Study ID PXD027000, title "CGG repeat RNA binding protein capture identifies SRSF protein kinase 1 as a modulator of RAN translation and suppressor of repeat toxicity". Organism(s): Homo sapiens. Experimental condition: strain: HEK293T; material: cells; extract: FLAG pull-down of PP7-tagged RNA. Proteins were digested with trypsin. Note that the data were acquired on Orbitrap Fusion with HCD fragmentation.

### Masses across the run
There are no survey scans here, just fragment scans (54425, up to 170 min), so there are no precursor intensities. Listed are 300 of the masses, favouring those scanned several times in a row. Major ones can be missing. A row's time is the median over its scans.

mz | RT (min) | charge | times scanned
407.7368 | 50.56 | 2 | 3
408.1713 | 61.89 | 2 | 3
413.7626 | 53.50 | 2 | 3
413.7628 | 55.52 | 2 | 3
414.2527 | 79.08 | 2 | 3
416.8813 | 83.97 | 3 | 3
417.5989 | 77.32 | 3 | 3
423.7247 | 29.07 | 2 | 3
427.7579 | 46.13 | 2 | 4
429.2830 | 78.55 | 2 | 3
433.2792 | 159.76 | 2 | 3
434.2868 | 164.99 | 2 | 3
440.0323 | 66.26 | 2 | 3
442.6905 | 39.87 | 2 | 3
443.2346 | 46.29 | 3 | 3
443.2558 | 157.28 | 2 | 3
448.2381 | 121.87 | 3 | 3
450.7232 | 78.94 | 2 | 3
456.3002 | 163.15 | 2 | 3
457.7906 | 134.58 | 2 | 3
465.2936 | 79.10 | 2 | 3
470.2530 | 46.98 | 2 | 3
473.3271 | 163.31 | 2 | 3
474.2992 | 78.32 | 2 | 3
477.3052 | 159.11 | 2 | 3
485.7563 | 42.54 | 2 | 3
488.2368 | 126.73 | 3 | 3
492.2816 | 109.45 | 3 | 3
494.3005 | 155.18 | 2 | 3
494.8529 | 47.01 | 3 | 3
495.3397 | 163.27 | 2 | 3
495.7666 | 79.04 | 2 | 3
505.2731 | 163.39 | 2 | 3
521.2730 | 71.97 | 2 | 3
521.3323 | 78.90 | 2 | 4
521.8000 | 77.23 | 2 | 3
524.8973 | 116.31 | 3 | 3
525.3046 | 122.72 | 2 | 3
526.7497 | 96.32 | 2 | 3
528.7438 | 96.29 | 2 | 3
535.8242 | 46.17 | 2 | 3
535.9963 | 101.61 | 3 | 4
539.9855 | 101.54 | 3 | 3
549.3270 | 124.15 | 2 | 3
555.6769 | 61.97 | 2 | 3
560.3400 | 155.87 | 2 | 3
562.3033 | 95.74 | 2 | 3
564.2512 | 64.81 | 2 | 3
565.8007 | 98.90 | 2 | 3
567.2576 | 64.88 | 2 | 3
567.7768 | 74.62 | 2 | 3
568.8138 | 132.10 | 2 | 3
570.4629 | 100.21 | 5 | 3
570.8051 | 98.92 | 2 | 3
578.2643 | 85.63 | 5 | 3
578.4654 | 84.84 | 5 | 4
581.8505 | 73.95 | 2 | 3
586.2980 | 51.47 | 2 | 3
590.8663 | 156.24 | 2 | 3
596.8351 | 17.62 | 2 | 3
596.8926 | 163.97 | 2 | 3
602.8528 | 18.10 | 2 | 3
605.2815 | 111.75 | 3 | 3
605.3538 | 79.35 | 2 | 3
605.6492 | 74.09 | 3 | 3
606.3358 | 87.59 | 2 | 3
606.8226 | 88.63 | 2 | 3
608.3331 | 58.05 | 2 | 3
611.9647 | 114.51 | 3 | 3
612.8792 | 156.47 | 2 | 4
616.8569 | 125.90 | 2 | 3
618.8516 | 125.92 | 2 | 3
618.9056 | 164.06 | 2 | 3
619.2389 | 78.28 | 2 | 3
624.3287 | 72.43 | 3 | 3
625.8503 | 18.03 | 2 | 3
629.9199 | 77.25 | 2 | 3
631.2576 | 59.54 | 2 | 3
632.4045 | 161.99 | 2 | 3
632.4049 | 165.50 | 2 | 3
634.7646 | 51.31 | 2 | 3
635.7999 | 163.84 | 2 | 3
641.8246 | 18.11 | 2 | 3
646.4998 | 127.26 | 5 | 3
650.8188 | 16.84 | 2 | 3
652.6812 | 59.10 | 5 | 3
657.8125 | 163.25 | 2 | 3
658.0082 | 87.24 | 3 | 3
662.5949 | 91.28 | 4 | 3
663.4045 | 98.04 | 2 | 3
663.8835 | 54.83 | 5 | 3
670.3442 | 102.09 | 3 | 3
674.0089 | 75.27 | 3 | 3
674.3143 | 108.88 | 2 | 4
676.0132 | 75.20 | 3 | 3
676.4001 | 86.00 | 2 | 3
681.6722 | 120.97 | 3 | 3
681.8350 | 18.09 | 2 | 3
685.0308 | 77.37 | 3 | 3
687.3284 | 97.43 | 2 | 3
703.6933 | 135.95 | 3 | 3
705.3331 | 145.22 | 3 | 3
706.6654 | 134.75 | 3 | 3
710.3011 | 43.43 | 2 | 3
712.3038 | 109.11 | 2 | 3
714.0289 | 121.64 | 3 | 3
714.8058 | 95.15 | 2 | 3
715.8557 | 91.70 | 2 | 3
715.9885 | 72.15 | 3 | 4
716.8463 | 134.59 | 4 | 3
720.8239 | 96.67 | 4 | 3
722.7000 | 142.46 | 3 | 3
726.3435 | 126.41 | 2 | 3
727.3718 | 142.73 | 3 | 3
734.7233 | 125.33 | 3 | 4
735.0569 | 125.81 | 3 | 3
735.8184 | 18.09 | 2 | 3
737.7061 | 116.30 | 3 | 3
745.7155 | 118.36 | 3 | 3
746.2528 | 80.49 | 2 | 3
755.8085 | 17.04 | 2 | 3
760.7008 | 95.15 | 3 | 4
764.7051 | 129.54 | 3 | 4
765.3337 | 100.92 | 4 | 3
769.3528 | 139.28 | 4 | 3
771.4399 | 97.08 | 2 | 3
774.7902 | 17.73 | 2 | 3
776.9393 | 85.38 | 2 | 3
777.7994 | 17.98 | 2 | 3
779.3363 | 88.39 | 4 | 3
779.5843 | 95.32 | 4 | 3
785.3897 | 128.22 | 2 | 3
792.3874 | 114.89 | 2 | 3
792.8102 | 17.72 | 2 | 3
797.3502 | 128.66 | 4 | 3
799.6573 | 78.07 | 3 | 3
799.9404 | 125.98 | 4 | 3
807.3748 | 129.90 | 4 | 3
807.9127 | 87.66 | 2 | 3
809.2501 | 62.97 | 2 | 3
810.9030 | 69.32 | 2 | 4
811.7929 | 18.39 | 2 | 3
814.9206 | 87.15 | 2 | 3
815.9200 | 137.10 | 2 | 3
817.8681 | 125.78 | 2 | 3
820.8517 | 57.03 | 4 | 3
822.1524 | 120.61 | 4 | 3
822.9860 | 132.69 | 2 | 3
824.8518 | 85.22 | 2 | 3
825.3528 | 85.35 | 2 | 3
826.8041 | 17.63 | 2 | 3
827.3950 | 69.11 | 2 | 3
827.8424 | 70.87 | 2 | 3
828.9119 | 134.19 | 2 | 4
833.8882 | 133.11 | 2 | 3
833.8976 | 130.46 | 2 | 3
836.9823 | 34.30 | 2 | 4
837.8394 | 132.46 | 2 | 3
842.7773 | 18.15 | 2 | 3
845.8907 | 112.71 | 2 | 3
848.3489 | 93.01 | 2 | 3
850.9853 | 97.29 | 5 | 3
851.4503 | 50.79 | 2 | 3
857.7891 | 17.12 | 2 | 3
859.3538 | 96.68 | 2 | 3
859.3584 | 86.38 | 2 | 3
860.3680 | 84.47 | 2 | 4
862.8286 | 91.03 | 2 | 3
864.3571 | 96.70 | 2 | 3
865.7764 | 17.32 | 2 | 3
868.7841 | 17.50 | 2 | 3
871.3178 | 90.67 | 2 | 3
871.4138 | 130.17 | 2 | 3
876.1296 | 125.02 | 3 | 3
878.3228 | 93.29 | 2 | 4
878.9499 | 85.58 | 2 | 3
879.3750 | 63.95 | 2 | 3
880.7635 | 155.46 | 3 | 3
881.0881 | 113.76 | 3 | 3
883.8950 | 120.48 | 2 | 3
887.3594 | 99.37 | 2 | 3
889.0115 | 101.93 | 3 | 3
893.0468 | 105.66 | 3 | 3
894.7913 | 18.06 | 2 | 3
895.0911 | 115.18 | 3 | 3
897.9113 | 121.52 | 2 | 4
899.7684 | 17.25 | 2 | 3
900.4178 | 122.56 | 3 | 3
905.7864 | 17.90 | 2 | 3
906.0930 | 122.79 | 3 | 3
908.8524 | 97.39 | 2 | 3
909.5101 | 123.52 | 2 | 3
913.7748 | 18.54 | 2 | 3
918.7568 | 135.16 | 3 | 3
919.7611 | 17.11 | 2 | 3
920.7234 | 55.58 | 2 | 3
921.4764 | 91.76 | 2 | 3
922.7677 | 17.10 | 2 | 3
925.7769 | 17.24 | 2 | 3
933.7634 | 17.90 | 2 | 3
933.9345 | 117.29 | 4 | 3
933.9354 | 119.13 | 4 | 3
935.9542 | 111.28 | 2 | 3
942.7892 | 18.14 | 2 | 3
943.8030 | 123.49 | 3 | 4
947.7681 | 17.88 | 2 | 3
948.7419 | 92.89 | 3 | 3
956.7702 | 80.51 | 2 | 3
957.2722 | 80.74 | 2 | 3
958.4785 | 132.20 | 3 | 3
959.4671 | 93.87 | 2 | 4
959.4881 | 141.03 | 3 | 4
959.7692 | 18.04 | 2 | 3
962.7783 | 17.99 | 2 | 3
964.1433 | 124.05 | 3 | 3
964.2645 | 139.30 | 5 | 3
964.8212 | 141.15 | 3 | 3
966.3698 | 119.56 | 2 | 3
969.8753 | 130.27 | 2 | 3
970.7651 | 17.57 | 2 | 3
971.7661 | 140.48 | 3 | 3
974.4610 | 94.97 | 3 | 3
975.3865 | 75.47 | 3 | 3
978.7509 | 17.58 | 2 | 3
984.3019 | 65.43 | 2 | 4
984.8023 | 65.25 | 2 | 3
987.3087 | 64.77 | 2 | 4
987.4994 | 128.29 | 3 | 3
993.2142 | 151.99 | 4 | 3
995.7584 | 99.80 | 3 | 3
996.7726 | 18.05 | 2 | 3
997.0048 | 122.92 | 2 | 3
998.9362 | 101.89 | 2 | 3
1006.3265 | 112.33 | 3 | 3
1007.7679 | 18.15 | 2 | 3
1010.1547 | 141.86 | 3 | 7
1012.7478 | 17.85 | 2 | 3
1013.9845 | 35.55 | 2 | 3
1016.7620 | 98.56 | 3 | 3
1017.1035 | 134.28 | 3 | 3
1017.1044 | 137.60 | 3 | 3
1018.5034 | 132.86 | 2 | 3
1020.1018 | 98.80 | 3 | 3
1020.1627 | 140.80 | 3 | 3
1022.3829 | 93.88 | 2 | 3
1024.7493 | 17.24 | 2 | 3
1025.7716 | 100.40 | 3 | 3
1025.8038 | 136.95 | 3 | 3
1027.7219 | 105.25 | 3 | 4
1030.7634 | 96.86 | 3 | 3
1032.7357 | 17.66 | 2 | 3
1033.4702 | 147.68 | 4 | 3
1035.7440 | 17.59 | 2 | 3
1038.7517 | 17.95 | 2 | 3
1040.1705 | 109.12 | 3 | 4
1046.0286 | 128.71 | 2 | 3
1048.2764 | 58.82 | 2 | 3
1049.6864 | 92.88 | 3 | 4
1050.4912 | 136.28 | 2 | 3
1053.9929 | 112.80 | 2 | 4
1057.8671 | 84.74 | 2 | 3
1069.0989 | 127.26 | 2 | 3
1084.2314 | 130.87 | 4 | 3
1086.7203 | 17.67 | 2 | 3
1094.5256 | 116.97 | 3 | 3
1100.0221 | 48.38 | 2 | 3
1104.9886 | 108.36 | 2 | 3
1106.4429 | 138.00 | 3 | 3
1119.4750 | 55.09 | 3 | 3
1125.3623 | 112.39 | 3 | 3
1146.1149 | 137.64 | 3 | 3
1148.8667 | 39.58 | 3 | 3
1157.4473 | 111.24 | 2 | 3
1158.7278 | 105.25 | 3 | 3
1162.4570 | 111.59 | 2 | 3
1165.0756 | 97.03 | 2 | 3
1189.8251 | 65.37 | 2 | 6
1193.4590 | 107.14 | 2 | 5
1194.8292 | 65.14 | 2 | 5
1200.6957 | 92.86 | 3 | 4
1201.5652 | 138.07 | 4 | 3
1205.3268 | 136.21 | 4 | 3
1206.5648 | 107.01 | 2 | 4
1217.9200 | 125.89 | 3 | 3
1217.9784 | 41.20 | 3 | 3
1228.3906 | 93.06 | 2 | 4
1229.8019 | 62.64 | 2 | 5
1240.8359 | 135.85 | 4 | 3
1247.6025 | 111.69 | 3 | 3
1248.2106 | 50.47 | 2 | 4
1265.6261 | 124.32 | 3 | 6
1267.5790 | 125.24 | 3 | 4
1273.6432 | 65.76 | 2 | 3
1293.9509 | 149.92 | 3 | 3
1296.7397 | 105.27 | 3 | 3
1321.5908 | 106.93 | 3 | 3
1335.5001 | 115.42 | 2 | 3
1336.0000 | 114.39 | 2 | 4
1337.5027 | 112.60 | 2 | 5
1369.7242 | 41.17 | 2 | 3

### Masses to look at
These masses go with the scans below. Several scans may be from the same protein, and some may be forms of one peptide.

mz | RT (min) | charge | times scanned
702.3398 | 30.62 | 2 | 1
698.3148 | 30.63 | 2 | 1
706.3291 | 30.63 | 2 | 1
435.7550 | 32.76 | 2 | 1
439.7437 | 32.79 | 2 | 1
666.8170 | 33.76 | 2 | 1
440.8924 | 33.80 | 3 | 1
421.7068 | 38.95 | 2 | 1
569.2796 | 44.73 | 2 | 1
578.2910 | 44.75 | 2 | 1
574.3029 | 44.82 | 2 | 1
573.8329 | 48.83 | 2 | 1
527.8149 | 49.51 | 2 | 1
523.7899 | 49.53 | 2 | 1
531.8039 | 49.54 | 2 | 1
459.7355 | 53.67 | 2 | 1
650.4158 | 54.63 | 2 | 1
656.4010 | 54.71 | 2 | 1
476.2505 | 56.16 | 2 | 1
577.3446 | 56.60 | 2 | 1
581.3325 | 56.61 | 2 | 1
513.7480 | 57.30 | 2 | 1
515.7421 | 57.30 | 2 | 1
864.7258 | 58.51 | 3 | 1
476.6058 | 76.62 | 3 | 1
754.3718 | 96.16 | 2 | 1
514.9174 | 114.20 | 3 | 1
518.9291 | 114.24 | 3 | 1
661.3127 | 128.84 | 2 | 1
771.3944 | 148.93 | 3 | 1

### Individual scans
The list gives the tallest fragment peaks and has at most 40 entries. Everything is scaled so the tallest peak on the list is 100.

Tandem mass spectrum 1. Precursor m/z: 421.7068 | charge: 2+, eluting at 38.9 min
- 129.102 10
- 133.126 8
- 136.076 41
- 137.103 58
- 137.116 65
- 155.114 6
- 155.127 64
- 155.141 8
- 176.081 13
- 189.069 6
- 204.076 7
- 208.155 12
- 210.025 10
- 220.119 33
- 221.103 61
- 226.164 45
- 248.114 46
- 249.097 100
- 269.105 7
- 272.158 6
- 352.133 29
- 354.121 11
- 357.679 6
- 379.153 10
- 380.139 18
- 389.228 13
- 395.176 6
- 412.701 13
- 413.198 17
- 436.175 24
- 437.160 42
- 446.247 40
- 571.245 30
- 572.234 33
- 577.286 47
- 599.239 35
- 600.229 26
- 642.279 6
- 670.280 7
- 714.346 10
Identified fragments:
136.08,imm(Y)
137.12,y1-H2O
155.13,y1
189.07,int MG
208.16,y2-H2O
226.16,y2
248.11,b2-H2O
249.10,b2-NH3
269.11,int HM
352.13,int MGY
357.68,y6²⁺
379.15,b3-H2O
380.14,b3-NH3
389.23,y3
412.70,parent-H2O²⁺
413.20,parent-NH3²⁺
436.18,b4-H2O
437.16,b4-NH3
446.25,y4
577.29,y5
599.24,b5-H2O
600.23,b5-NH3
670.28,b6-H2O
714.35,y6
Sequence: QHMGYAK(+8)
Chance of being right: 99%
Next best: n/a

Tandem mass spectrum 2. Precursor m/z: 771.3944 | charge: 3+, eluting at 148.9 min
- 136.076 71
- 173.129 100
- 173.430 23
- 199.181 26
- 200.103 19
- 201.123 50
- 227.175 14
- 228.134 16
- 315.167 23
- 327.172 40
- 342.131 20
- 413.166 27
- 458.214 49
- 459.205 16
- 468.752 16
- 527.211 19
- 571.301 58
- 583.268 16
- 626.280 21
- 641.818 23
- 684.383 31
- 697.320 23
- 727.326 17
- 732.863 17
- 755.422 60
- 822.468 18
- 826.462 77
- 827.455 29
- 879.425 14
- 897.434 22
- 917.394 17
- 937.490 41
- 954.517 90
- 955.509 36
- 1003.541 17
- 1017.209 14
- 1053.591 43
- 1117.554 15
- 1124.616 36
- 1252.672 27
Identified fragments:
136.08,imm(Y)
173.13,a2
199.18,int IL-CO
200.10,int QA
201.12,b2
227.18,int IL
228.13,int IN
315.17,b3
327.17,y3
342.13,int PDE
413.17,int PDEA
458.21,y4
468.75,y9-H2O²⁺
571.30,y5
583.27,int PDEAVA
684.38,y6
727.33,b7
755.42,y7
826.46,y8
879.43,b9-H2O
897.43,b9
937.49,y9-NH3
954.52,y9
1053.59,y10
1124.62,y11
1252.67,y13
Sequence: SINPDEAVAYGAAVQAAILMGDK(+8)
Chance of being right: 99%
Next best: n/a

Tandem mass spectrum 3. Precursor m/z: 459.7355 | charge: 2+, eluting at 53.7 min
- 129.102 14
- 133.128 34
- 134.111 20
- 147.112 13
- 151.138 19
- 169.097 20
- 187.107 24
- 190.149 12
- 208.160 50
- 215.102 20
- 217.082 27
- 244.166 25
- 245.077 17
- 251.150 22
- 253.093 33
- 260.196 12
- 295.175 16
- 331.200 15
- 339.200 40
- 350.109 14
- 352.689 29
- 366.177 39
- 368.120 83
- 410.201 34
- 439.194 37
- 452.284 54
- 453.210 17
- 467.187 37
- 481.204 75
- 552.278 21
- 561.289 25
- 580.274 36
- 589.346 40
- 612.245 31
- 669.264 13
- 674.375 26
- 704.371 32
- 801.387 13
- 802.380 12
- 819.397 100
Identified fragments:
133.13,y1-H2O
134.11,y1-NH3
151.14,y1
187.11,a2
190.15,y2-H2O
208.16,y2
215.10,b2
251.15,int HL
253.09,int DH
295.18,y5²⁺
339.20,y3
352.69,y6²⁺
366.18,int DHL
368.12,int DDH
410.20,y7²⁺
439.19,a4
452.28,y4
467.19,b4
481.20,int DDHL
552.28,a5
580.27,b5
589.35,y5
704.37,y6
801.39,y7-H2O
819.40,y7
Sequence: VDDHLMGK(+4)
Chance of being right: 99%
Next best: n/a

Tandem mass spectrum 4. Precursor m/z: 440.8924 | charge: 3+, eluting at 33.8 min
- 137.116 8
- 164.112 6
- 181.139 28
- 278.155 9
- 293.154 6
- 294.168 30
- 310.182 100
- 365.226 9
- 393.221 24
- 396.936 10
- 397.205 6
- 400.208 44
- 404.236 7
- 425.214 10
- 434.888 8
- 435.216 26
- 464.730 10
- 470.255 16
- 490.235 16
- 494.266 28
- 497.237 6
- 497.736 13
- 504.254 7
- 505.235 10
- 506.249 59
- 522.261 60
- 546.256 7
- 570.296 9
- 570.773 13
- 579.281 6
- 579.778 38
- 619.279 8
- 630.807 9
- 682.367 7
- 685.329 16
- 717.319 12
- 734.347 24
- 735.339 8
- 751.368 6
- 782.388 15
Identified fragments:
164.11,y1-NH3
181.14,y1
278.16,int DR(+6)
293.15,y2-NH3
294.17,y4²⁺
310.18,y2
365.23,a3
393.22,b3
400.21,y6²⁺
425.21,y3
434.89,parent-H2O³⁺
435.22,parent-NH3³⁺
464.73,y7²⁺
490.24,int PDR(+6)D
494.27,a4
497.24,b8-H2O²⁺
497.74,b8-NH3²⁺
504.25,b4-H2O
505.24,b4-NH3
506.25,b8²⁺
522.26,b4
570.30,y4-NH3
570.77,b9²⁺
579.78,y9²⁺
619.28,int PDR(+6)DE
685.33,y5-NH3
717.32,b6-NH3
734.35,b6
782.39,y6-NH3
Sequence: R(+6)TEEPDR(+6)DER(+6)
Chance of being right: 99%
Next best: n/a

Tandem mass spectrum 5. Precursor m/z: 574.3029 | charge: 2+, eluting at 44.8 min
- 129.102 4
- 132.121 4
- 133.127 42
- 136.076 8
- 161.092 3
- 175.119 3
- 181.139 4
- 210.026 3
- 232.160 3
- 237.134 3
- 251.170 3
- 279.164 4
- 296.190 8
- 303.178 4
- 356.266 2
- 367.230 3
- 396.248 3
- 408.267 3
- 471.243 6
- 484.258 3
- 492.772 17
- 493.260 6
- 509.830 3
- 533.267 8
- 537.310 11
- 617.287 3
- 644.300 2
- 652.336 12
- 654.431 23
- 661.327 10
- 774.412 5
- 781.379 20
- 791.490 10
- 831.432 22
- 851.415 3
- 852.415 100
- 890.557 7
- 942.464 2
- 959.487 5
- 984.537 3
Identified fragments:
136.08,imm(Y)
181.14,y1
279.16,b2-NH3
296.19,b2
367.23,b3
408.27,y3
484.26,y8-NH3²⁺
492.77,y8²⁺
537.31,y4
652.34,y5
781.38,y6
852.42,y7
984.54,y8
Sequence: YK(+4)AEDEVQR(+6)
Chance of being right: 99%
Next best: n/a

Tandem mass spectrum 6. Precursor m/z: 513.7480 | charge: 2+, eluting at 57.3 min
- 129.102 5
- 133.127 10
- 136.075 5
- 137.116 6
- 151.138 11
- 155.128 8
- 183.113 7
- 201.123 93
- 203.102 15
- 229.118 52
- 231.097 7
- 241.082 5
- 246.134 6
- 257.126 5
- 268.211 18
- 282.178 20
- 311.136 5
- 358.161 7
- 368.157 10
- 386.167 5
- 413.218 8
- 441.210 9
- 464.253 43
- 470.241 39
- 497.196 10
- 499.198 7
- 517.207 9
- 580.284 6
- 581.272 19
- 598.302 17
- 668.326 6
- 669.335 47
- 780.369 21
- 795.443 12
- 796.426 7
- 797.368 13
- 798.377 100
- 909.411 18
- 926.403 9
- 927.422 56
Identified fragments:
133.13,y1-H2O
151.14,y1
201.12,a2
229.12,b2
257.13,int AQG
282.18,y2
358.16,b3
386.17,int EAQG
413.22,y3
470.24,y4
581.27,y5-NH3
598.30,y5
669.34,y6
780.37,y7-H2O
798.38,y7
909.41,y8-H2O
927.42,y8
Sequence: VEEAQGMMK(+4)
Chance of being right: 99%
Next best: n/a

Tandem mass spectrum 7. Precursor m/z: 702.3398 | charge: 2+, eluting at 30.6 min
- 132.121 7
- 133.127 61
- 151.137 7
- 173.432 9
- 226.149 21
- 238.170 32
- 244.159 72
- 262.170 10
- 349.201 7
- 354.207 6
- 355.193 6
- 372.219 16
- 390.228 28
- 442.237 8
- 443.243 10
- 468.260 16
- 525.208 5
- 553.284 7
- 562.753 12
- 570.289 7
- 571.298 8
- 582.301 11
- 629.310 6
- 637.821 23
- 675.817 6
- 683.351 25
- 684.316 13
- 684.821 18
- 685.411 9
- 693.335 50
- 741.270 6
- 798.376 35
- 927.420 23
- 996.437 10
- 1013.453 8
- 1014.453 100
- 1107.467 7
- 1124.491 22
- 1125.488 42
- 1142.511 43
Identified fragments:
133.13,y1-H2O
151.14,y1
238.17,y2
244.16,b2-H2O
262.17,b2
349.20,y3-H2O
372.22,b3-H2O
390.23,b3
468.26,y4
562.75,y10-H2O²⁺
582.30,y5
629.31,y11-NH3²⁺
637.82,y11²⁺
683.35,y6
693.34,parent-H2O²⁺
798.38,y7
927.42,y8
996.44,y9-H2O
1014.45,y9
1124.49,y10-H2O
1125.49,y10-NH3
1142.51,y10
Sequence: EK(+4)QSEDTNTESK(+4)
Chance of being right: 99%
Next best: n/a

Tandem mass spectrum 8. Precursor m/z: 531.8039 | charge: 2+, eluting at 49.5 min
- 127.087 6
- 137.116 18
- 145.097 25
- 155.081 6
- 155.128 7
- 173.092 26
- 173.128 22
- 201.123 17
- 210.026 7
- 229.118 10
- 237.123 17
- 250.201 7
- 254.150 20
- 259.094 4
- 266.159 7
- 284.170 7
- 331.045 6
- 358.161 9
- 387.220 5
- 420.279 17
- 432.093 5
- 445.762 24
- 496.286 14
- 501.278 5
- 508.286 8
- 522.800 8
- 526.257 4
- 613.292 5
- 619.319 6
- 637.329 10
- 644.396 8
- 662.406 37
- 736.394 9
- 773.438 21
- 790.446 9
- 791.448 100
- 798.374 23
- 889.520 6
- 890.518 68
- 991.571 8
Identified fragments:
137.12,y1-H2O
145.10,a2
155.08,b2-H2O
155.13,y1
173.09,b2
173.13,int TV-CO
201.12,int TV
229.12,int VE
250.20,int LK(+8)
254.15,b3-H2O
259.09,int EE
266.16,y2-H2O
284.17,y2
358.16,int VEE
387.22,y6-H2O²⁺
420.28,y3
445.76,y7²⁺
496.29,y8²⁺
508.29,int EELK(+8)
522.80,parent-H2O²⁺
644.40,y5-H2O
662.41,y5
773.44,y6-H2O
791.45,y6
890.52,y7
991.57,y8
Sequence: ATVEELK(+8)EK(+8)
Chance of being right: 99%
Next best: n/a

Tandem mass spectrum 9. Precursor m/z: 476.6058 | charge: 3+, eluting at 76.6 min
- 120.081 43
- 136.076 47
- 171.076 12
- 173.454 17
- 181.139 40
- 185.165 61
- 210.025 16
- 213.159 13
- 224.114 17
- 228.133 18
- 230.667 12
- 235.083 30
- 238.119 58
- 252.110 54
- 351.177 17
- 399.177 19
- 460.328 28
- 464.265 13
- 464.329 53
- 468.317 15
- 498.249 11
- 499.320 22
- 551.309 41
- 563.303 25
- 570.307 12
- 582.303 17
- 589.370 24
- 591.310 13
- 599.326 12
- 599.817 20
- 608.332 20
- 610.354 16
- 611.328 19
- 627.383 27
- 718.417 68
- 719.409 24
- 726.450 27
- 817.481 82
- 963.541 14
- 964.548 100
Identified fragments:
120.08,imm(F)
181.14,y1
185.17,a2
213.16,b2
224.11,int NH-CO
230.67,y3²⁺
252.11,int NH
351.18,int VNH
399.18,int NHF
460.33,y3
464.27,b4
498.25,int VNHF
551.31,y8²⁺
589.37,y4
599.33,y9-H2O²⁺
599.82,y9-NH3²⁺
608.33,y9²⁺
611.33,b5
718.42,y5
817.48,y6
964.55,y7
Sequence: LVNHFVEEFK(+4)R(+6)
Chance of being right: 99%
Next best: n/a

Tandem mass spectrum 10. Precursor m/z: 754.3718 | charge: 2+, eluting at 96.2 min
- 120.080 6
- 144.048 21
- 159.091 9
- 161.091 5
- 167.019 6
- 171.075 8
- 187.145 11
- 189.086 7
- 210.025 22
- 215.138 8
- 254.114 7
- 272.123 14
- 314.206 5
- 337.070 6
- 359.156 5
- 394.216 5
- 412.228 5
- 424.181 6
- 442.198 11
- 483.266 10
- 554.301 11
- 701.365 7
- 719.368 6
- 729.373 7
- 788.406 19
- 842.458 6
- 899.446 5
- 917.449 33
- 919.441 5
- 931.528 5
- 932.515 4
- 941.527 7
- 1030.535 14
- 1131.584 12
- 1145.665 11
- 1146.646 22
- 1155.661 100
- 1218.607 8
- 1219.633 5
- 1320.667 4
Identified fragments:
120.08,imm(F)
161.09,a2
171.08,b2-H2O
189.09,b2
272.12,b3-H2O
359.16,b4-H2O
394.22,y3-H2O
412.23,y3
483.27,y4
554.30,y5
701.37,y6
788.41,y7
899.45,y8-H2O
917.45,y8
1030.54,y9
1131.58,y10
1218.61,y11
Sequence: STTSTIESFAAQEK(+8)
Chance of being right: 99%
Next best: n/a

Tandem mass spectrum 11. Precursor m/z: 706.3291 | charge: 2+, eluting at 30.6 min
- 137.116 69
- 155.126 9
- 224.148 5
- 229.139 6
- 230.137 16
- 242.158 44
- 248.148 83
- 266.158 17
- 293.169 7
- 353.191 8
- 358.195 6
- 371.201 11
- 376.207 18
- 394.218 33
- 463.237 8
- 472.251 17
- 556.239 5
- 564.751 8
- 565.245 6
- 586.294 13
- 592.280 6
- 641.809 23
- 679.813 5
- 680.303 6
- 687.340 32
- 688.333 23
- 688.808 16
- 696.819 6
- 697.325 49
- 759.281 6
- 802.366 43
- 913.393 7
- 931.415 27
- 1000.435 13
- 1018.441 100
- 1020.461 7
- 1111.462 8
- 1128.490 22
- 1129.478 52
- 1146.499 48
Identified fragments:
137.12,y1-H2O
155.13,y1
224.15,y2-H2O
242.16,y2
248.15,b2-H2O
266.16,b2
353.19,y3-H2O
371.20,y3
376.21,b3-H2O
394.22,b3
463.24,b4-H2O
472.25,y4
564.75,y10-H2O²⁺
565.25,y10-NH3²⁺
586.29,y5
592.28,b5-H2O
641.81,y11²⁺
687.34,y6
697.33,parent-H2O²⁺
802.37,y7
913.39,y8-H2O
931.42,y8
1000.44,y9-H2O
1018.44,y9
1128.49,y10-H2O
1129.48,y10-NH3
1146.50,y10
Sequence: EK(+8)QSEDTNTESK(+8)
Chance of being right: 99%
Next best: n/a

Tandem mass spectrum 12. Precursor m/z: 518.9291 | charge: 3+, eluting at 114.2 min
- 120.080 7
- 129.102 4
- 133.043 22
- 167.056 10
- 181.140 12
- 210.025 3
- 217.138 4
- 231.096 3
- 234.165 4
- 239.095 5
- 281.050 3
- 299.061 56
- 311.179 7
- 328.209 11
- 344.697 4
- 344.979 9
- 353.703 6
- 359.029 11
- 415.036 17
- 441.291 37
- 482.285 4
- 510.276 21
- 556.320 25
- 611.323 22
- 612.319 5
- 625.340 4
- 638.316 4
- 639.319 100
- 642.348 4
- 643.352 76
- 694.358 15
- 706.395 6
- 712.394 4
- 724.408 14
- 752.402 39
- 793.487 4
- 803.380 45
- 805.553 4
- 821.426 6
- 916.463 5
Identified fragments:
120.08,imm(F)
133.04,imm(C(cam))
181.14,y1
217.14,b2-NH3
234.17,b2
311.18,y2-NH3
328.21,y2
441.29,y3
482.29,a4
510.28,b4
556.32,y4
611.32,a5
625.34,y5-H2O
639.32,b5
643.35,y5
724.41,a6
752.40,b6
803.38,y6
916.46,y7
Sequence: AR(+6)FEELC(cam)SDLFR(+6)
Chance of being right: 99%
Next best: n/a

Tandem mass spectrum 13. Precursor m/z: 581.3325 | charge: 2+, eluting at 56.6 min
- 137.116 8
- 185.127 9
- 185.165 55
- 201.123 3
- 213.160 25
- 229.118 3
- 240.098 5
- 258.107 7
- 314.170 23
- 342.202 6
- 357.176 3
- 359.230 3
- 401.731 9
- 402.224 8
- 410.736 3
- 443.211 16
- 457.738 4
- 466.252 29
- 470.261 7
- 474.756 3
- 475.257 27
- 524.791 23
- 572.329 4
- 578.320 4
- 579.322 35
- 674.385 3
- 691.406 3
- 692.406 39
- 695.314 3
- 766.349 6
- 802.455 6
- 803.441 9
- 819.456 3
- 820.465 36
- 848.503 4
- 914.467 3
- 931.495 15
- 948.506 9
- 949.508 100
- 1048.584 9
Identified fragments:
185.13,y1
185.17,a2
201.12,int VE-CO
213.16,b2
229.12,int VE
240.10,int EQ-H2O
258.11,int EQ
314.17,y2
342.20,b3
357.18,int VEQ
401.73,y6-H2O²⁺
402.22,y6-NH3²⁺
410.74,y6²⁺
443.21,y3
466.25,y7-H2O²⁺
470.26,b4
475.26,y7²⁺
524.79,y8²⁺
572.33,parent-H2O²⁺
579.32,y4
692.41,y5
802.46,y6-H2O
803.44,y6-NH3
820.47,y6
848.50,b7
931.50,y7-H2O
949.51,y7
1048.58,y8
Sequence: LVEQLK(+8)EER(+10)
Chance of being right: 99%
Next best: n/a

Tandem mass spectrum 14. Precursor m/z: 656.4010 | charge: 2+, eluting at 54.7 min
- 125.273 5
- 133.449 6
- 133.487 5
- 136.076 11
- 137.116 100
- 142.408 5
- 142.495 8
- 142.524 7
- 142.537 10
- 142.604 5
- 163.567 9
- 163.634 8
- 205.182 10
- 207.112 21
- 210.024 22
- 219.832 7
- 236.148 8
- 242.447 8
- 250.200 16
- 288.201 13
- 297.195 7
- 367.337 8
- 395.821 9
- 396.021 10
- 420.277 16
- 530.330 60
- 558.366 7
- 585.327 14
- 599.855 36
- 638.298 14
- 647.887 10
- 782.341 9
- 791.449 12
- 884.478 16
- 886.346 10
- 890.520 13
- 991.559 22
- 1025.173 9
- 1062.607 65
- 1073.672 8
Against scan 8, the neutral mass is about 249.19 Da heavier. The peaks in common include scan 8's y3, y6, y7 and y8.
Identified fragments:
137.12,y1-H2O
250.20,b2
420.28,y3
599.86,y10²⁺
647.89,parent-NH3²⁺
791.45,y6
890.52,y7
991.56,y8
1062.61,y9
Sequence: IK(+8)ATVEELK(+8)EK(+8)
Chance of being right: 99%
Next best: n/a

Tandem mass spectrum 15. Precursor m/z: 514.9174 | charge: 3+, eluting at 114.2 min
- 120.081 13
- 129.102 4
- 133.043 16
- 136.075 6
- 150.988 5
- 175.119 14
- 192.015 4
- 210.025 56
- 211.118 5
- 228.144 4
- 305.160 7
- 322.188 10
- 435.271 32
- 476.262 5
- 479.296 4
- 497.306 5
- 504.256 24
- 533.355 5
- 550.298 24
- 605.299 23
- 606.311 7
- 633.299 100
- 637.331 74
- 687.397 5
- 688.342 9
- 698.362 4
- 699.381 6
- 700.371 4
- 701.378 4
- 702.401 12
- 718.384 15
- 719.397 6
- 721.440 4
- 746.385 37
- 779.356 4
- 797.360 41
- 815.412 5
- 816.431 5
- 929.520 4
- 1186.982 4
Identified fragments:
120.08,imm(F)
133.04,imm(C(cam))
175.12,y1
211.12,b2-NH3
228.14,b2
305.16,y2-NH3
322.19,y2
435.27,y3
476.26,a4
504.26,b4
550.30,y4
633.30,b5
637.33,y5
718.38,a6
746.39,b6
779.36,y6-H2O
797.36,y6
Sequence: ARFEELC(cam)SDLFR
Chance of being right: 99%
Next best: n/a

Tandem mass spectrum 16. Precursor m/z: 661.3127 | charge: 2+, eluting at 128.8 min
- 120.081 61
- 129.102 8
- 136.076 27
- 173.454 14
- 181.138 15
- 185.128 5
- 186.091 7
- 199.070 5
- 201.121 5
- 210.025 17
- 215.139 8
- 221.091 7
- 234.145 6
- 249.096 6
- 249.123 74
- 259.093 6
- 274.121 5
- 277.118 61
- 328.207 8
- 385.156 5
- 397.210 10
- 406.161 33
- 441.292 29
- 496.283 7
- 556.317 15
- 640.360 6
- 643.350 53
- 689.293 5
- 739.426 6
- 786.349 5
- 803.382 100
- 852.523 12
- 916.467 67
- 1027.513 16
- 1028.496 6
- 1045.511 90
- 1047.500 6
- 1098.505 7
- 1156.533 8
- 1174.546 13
Relative to scan 12, the neutral mass is about 233.15 Da lighter. The peaks in common include that scan's y1, y2, y3, y4, y5, y6 and y7. Moved by the same mass: scan 12's b4 to 277.12 (b2 here), b5 to 406.16 (b3 here).
Identified fragments:
120.08,imm(F)
181.14,y1
249.12,a2
259.09,int EE
274.12,int LC(cam)
277.12,b2
328.21,y2
406.16,b3
441.29,y3
556.32,y4
643.35,y5
786.35,y6-NH3
803.38,y6
916.47,y7
1045.51,y8
1156.53,y9-H2O
1174.55,y9
Sequence: FEELC(cam)SDLFR(+6)
Chance of being right: 99%
Next best: n/a

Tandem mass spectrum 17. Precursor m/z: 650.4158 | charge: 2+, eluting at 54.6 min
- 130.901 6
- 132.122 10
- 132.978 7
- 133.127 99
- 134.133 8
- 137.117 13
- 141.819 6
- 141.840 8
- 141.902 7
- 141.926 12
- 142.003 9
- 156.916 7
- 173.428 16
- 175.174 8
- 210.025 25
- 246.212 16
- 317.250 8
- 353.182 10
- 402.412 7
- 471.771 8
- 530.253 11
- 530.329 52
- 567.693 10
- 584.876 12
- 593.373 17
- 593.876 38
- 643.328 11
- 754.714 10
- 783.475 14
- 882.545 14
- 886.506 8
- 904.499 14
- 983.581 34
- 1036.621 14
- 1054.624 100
Identified fragments:
133.13,y1-H2O
246.21,b2
317.25,b3
584.88,y10-H2O²⁺
593.88,y10²⁺
783.48,y6
882.55,y7
983.58,y8
1036.62,y9-H2O
1054.62,y9
Sequence: IK(+4)ATVEELK(+4)EK(+4)
Chance of being right: 99%
Next best: n/a

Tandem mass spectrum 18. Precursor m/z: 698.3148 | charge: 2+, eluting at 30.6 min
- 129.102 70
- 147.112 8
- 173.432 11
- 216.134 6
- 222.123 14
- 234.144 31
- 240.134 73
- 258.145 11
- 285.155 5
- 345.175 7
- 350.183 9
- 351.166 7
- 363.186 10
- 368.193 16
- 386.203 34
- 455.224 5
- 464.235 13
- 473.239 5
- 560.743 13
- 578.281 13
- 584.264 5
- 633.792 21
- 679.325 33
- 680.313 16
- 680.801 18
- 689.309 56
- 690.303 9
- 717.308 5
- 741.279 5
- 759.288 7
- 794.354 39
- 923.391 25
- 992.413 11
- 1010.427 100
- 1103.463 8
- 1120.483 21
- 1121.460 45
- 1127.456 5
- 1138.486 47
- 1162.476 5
Identified fragments:
129.10,y1-H2O
147.11,y1
216.13,y2-H2O
234.14,y2
240.13,b2-H2O
258.15,b2
345.18,y3-H2O
363.19,y3
368.19,b3-H2O
386.20,b3
455.22,b4-H2O
464.24,y4
473.24,b4
560.74,y10-H2O²⁺
578.28,y5
584.26,b5-H2O
633.79,y11²⁺
679.33,y6
689.31,parent-H2O²⁺
717.31,b6
794.35,y7
923.39,y8
992.41,y9-H2O
1010.43,y9
1120.48,y10-H2O
1121.46,y10-NH3
1138.49,y10
1162.48,b10
Sequence: EKQSEDTNTESK
Chance of being right: 99%
Next best: n/a

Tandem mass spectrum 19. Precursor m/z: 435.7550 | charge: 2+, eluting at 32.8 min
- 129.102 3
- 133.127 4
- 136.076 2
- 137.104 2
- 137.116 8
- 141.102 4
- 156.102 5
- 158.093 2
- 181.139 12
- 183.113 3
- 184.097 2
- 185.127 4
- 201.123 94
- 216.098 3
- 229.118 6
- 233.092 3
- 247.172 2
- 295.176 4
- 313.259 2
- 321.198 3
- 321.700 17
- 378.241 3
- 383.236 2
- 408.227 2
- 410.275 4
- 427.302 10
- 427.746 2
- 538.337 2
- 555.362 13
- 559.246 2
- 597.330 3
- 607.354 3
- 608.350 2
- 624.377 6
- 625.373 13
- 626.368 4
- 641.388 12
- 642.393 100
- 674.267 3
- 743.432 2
Identified fragments:
181.14,y1
201.12,a2
216.10,int SQ
229.12,b2
247.17,int NK(+4)
313.26,y2
321.70,y5²⁺
378.24,y6²⁺
410.28,y3-NH3
427.30,y3
538.34,y4-NH3
555.36,y4
624.38,y5-H2O
642.39,y5
Sequence: DISQNK(+4)R(+6)
Chance of being right: 99%
Next best: n/a

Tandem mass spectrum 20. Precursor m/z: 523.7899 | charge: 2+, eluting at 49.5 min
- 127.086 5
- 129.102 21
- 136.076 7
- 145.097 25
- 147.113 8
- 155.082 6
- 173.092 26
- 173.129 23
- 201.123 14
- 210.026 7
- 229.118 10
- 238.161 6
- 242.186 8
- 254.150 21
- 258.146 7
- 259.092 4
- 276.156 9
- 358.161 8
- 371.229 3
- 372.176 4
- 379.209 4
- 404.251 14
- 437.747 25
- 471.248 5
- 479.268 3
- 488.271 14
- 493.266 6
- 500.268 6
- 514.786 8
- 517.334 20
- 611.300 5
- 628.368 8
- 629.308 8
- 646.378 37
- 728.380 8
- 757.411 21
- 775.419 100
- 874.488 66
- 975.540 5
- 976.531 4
Against scan 8, the neutral mass is about 16.03 Da lighter. The peaks in common include scan 8's b2. Moved by the same mass, divided by the ion's charge: that scan's y3 to 404.25, y5 to 646.38, y6 to 775.42, y7 to 874.49, y7²⁺ to 437.75.
Identified fragments:
129.10,y1-H2O
145.10,a2
147.11,y1
155.08,b2-H2O
173.09,b2
173.13,int TV-CO
201.12,int TV
229.12,int VE
242.19,int LK
254.15,b3-H2O
258.15,y2-H2O
259.09,int EE
276.16,y2
358.16,int VEE
371.23,int ELK
372.18,int EEL
379.21,y6-H2O²⁺
404.25,y3
437.75,y7²⁺
471.25,int VEEL
479.27,y8-H2O²⁺
488.27,y8²⁺
500.27,int EELK
514.79,parent-H2O²⁺
517.33,y4
628.37,y5-H2O
646.38,y5
757.41,y6-H2O
775.42,y6
874.49,y7
975.54,y8
Sequence: ATVEELKEK
Chance of being right: 99%
Next best: n/a

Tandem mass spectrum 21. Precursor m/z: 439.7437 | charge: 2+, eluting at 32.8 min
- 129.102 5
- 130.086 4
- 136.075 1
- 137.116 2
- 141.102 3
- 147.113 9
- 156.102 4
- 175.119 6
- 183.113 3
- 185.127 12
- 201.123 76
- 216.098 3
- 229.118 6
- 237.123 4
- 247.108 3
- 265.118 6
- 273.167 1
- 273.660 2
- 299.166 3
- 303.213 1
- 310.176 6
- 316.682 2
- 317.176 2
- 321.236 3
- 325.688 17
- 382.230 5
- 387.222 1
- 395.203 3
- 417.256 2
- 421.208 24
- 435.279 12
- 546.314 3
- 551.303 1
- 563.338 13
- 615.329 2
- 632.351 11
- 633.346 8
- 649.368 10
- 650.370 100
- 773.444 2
Relative to scan 19, this peptide measures about 7.98 Da heavier. Shared peaks include that scan's b2. Shifted by that mass, divided by the ion's charge: that scan's y2 to 321.24, y3 to 435.28, y4 to 563.34, y5 to 650.37, y5²⁺ to 325.69.
Identified fragments:
185.13,y1
201.12,a2
216.10,int SQ
229.12,b2
273.66,y4-NH3²⁺
316.68,y5-H2O²⁺
317.18,y5-NH3²⁺
321.24,y2
325.69,y5²⁺
382.23,y6²⁺
435.28,y3
546.31,y4-NH3
563.34,y4
633.35,y5-NH3
650.37,y5
Sequence: DISQNK(+8)R(+10)
Chance of being right: 99%
Next best: n/a

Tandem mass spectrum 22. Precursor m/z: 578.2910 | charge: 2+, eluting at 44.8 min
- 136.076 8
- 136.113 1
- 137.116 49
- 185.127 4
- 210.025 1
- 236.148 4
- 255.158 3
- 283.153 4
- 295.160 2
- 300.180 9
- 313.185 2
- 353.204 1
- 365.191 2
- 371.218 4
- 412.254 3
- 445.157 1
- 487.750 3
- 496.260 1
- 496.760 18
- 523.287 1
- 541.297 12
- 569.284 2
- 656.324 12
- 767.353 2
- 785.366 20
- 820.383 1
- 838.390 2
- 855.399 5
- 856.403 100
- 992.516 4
Identified fragments:
136.08,imm(Y)
185.13,y1
283.15,b2-NH3
300.18,b2
313.19,y2
353.20,b3-H2O
371.22,b3
412.25,y3
445.16,int AEDE
487.75,y8-H2O²⁺
496.76,y8²⁺
523.29,y4-H2O
541.30,y4
569.28,parent-H2O²⁺
656.32,y5
767.35,y6-H2O
785.37,y6
838.39,y7-H2O
856.40,y7
992.52,y8
Sequence: YK(+8)AEDEVQR(+10)
Chance of being right: 99%
Next best: n/a

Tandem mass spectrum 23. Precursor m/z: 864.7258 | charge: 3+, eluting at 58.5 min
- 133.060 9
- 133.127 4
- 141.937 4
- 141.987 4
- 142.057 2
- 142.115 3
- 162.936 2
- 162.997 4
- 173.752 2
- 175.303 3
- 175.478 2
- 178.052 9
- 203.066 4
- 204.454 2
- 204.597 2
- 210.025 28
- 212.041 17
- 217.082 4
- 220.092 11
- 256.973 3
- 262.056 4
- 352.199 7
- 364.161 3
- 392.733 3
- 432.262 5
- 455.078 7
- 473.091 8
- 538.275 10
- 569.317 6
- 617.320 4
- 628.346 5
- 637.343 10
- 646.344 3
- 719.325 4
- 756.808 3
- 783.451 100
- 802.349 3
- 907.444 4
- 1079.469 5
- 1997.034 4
Identified fragments:
133.06,y1
203.07,y2-NH3
217.08,b2
220.09,y2
907.44,b8
Sequence: ESDTK(+4)NEVNGTSEDIK(+4)SEGDTQSN
Chance of being right: 60%
Next best: n/a

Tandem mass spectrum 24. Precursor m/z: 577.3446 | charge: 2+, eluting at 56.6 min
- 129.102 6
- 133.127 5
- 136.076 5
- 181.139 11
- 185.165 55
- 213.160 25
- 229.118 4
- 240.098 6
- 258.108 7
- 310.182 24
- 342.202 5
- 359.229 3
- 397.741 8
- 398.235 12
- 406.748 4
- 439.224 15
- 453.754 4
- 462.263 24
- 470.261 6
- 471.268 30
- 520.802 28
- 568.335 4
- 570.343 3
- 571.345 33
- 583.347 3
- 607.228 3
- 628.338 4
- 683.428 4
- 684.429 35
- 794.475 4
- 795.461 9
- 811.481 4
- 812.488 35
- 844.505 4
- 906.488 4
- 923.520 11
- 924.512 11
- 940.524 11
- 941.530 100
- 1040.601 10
Compared with scan 13, this peptide measures about 7.98 Da lighter. Shared peaks include that scan's b2, b3 and b4. Moved by the same mass, divided by the ion's charge: scan 13's y4 to 571.35, y5 to 684.43, y6 to 812.49, y6²⁺ to 406.75, y7 to 941.53.
Identified fragments:
181.14,y1
185.17,a2
213.16,b2
229.12,int VE
240.10,int EQ-H2O
258.11,int EQ
310.18,y2
342.20,b3
397.74,y6-H2O²⁺
398.24,y6-NH3²⁺
406.75,y6²⁺
439.22,y3
462.26,y7-H2O²⁺
470.26,b4
471.27,y7²⁺
520.80,y8²⁺
568.34,parent-H2O²⁺
571.35,y4
583.35,b5
684.43,y5
794.48,y6-H2O
795.46,y6-NH3
812.49,y6
844.51,b7
923.52,y7-H2O
924.51,y7-NH3
941.53,y7
1040.60,y8
Sequence: LVEQLK(+4)EER(+6)
Chance of being right: 99%
Next best: n/a

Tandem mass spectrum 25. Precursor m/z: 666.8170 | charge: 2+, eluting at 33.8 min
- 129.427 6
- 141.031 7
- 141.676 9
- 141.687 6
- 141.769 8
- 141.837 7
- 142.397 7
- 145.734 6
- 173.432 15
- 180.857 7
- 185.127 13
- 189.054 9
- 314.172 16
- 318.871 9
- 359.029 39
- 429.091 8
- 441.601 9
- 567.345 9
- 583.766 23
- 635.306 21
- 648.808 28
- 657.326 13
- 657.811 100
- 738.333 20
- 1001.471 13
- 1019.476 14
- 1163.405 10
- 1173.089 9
Identified fragments:
185.13,y1
314.17,y2
583.77,y9²⁺
657.81,parent-H2O²⁺
738.33,b6
1019.48,b8
Sequence: R(+10)TEEPDR(+10)DER(+10)
Chance of being right: 60%
Next best: n/a

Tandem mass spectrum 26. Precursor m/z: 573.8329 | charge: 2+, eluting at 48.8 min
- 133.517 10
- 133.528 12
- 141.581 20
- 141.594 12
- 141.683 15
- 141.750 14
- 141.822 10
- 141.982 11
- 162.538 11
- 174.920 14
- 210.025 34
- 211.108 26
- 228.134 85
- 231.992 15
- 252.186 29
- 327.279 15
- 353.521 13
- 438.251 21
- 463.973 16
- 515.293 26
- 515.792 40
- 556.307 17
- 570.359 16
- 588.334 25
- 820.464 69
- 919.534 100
Identified fragments:
211.11,b2-NH3
228.13,b2
252.19,y2
438.25,y4
515.29,y9-H2O²⁺
820.46,y7
919.53,y8
Sequence: VQVSYK(+4)GETK(+4)
Chance of being right: 99%
Next best: n/a

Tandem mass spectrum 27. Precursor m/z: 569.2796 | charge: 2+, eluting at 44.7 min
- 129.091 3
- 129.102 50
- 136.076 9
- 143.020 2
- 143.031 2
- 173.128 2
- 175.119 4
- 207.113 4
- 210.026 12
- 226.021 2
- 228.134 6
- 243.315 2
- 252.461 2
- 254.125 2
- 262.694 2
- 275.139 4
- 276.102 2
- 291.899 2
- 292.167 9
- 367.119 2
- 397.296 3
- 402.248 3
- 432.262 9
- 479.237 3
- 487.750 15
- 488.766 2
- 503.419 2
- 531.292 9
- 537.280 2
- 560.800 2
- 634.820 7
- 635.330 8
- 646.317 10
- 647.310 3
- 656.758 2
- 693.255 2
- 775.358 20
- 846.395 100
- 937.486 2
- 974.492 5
Identified fragments:
136.08,imm(Y)
175.12,y1
228.13,int VQ
275.14,b2-NH3
292.17,b2
402.25,y3
479.24,y8-NH3²⁺
487.75,y8²⁺
531.29,y4
646.32,y5
775.36,y6
846.40,y7
974.49,y8
Sequence: YKAEDEVQR
Chance of being right: 99%
Next best: n/a

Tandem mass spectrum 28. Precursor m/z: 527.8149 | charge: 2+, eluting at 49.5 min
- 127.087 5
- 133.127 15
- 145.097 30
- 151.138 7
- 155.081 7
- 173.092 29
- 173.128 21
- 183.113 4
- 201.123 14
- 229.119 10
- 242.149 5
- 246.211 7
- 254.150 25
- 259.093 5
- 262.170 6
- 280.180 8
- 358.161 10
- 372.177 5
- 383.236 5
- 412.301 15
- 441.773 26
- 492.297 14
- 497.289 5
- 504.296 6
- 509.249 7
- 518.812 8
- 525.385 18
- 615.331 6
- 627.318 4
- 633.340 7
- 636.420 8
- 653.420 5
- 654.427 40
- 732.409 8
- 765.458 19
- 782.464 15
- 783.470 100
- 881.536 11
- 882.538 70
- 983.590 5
Relative to scan 20, the neutral mass is about 8.05 Da heavier. Shared peaks include scan 20's b2. Shifted by that mass: scan 20's y3 to 412.30, y4 to 525.39, y5 to 654.43, y6 to 783.47, y7 to 882.54.
Identified fragments:
133.13,y1-H2O
145.10,a2
151.14,y1
155.08,b2-H2O
173.09,b2
173.13,int TV-CO
183.11,int TV-H2O
201.12,int TV
229.12,int VE
246.21,int LK(+4)
254.15,b3-H2O
259.09,int EE
262.17,y2-H2O
280.18,y2
358.16,int VEE
372.18,int EEL
383.24,y6-H2O²⁺
412.30,y3
441.77,y7²⁺
492.30,y8²⁺
504.30,int EELK(+4)
518.81,parent-H2O²⁺
525.39,y4
636.42,y5-H2O
654.43,y5
765.46,y6-H2O
783.47,y6
882.54,y7
983.59,y8
Sequence: ATVEELK(+4)EK(+4)
Chance of being right: 99%
Next best: n/a

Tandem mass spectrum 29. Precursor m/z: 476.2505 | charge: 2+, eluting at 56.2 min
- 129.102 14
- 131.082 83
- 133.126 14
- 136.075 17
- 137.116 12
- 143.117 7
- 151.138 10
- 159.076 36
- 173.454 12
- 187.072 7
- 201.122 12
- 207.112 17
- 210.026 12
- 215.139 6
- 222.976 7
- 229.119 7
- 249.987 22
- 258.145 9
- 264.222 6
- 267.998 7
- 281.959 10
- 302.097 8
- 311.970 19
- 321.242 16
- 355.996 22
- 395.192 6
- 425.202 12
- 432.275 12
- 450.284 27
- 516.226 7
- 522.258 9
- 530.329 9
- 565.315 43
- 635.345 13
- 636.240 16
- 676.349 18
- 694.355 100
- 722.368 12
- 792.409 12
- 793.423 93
Identified fragments:
131.08,a2
133.13,y1-H2O
151.14,y1
159.08,b2
187.07,int EG
201.12,int VE-CO
229.12,int VE
258.15,b3
264.22,y2
302.10,int DEG
321.24,y3
432.28,y4-H2O
450.28,y4
565.32,y5
676.35,y6-H2O
694.36,y6
793.42,y7
Sequence: SAVEDEGLK(+4)
Chance of being right: 99%
Next best: n/a

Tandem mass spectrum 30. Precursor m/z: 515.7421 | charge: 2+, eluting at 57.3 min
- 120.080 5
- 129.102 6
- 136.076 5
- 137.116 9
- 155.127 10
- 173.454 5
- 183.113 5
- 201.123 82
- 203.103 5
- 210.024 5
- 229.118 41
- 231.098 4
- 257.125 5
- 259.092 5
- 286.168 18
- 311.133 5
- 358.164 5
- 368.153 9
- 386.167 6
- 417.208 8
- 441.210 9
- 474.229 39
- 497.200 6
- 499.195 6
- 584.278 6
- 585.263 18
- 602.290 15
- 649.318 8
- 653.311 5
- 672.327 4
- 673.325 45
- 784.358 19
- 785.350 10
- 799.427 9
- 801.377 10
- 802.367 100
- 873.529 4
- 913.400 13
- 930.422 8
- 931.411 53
Against scan 6, the neutral mass is about 3.99 Da heavier. Recurring here: that scan's b2 and b3. Shifted by that mass: that scan's y1 to 155.13, y2 to 286.17, y3 to 417.21, y4 to 474.23, y5 to 602.29.
Identified fragments:
137.12,y1-H2O
155.13,y1
201.12,a2
229.12,b2
231.10,int EE-CO
257.13,int AQG
259.09,int EE
286.17,y2
358.16,b3
386.17,int EAQG
417.21,y3
474.23,y4
585.26,y5-NH3
602.29,y5
673.33,y6
784.36,y7-H2O
802.37,y7
913.40,y8-H2O
931.41,y8
Sequence: VEEAQGMMK(+8)
Chance of being right: 99%
Next best: n/a

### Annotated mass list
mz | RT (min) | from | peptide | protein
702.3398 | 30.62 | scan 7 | EK(+4)QSEDTNTESK(+4) | LUC7L3
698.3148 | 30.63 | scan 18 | EKQSEDTNTESK | LUC7L3
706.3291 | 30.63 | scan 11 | EK(+8)QSEDTNTESK(+8) | LUC7L3
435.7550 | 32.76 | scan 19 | DISQNK(+4)R(+6) | HSPA1A (or a close relative)
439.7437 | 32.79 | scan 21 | DISQNK(+8)R(+10) | HSPA1A (or a close relative)
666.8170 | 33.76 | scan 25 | R(+10)TEEPDR(+10)DER(+10) (uncertain) | LUC7L3, if the peptide is right
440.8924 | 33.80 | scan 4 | R(+6)TEEPDR(+6)DER(+6) | LUC7L3
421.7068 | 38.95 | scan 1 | QHMGYAK(+8) | LUC7L3
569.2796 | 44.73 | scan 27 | YKAEDEVQR | HSPA1A (or a close relative)
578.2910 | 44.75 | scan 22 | YK(+8)AEDEVQR(+10) | HSPA1A (or a close relative)
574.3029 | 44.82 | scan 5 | YK(+4)AEDEVQR(+6) | HSPA1A (or a close relative)
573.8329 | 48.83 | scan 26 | VQVSYK(+4)GETK(+4) | HSPA1A
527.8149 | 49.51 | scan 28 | ATVEELK(+4)EK(+4) | LUC7L3
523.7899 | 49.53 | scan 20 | ATVEELKEK | LUC7L3
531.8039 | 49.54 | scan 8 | ATVEELK(+8)EK(+8) | LUC7L3
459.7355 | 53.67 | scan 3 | VDDHLMGK(+4) | LUC7L3
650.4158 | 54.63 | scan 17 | IK(+4)ATVEELK(+4)EK(+4) | LUC7L3
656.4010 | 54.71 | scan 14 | IK(+8)ATVEELK(+8)EK(+8) | LUC7L3
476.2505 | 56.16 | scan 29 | SAVEDEGLK(+4) | HSPA1A
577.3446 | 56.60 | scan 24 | LVEQLK(+4)EER(+6) | LUC7L3
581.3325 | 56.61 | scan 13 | LVEQLK(+8)EER(+10) | LUC7L3
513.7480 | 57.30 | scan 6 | VEEAQGMMK(+4) | LUC7L3
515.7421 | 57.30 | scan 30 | VEEAQGMMK(+8) | LUC7L3
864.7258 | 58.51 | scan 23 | ESDTK(+4)NEVNGTSEDIK(+4)SEGDTQSN (uncertain) | LUC7L3, if the peptide is right
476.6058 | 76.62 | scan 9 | LVNHFVEEFK(+4)R(+6) | HSPA1A
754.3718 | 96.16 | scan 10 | STTSTIESFAAQEK(+8) | LUC7L3
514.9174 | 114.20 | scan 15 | ARFEELC(cam)SDLFR | HSPA1A (or a close relative)
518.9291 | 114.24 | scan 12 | AR(+6)FEELC(cam)SDLFR(+6) | HSPA1A (or a close relative)
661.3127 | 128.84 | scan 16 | FEELC(cam)SDLFR(+6) | HSPA1A (or a close relative)
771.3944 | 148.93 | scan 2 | SINPDEAVAYGAAVQAAILMGDK(+8) | HSPA1A (or a close relative)

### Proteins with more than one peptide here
- Scans 1, 3, 4, 6, 7, 8, 10, 11, 13, 14, 17, 18, 20, 24, 28 and 30: 9 peptides of Luc7-like protein 3 (LUC7L3, O95232). These scans cover residues 152-169, 174-187, 208-233, 237-246 and 397-408 of its 432 residues. Scans 23 and 25 may belong here too.
- Scans 2, 5, 9, 12, 15, 16, 19, 21, 22, 26, 27 and 29: 8 peptides of Heat shock 70 kDa protein 1A (HSPA1A, P0DMV8). These scans cover residues 103-112, 237-247, 252-258, 300-311, 362-384, 525-533 and 551-559 of its 641 residues. 5 of the peptides could also come from a close relative.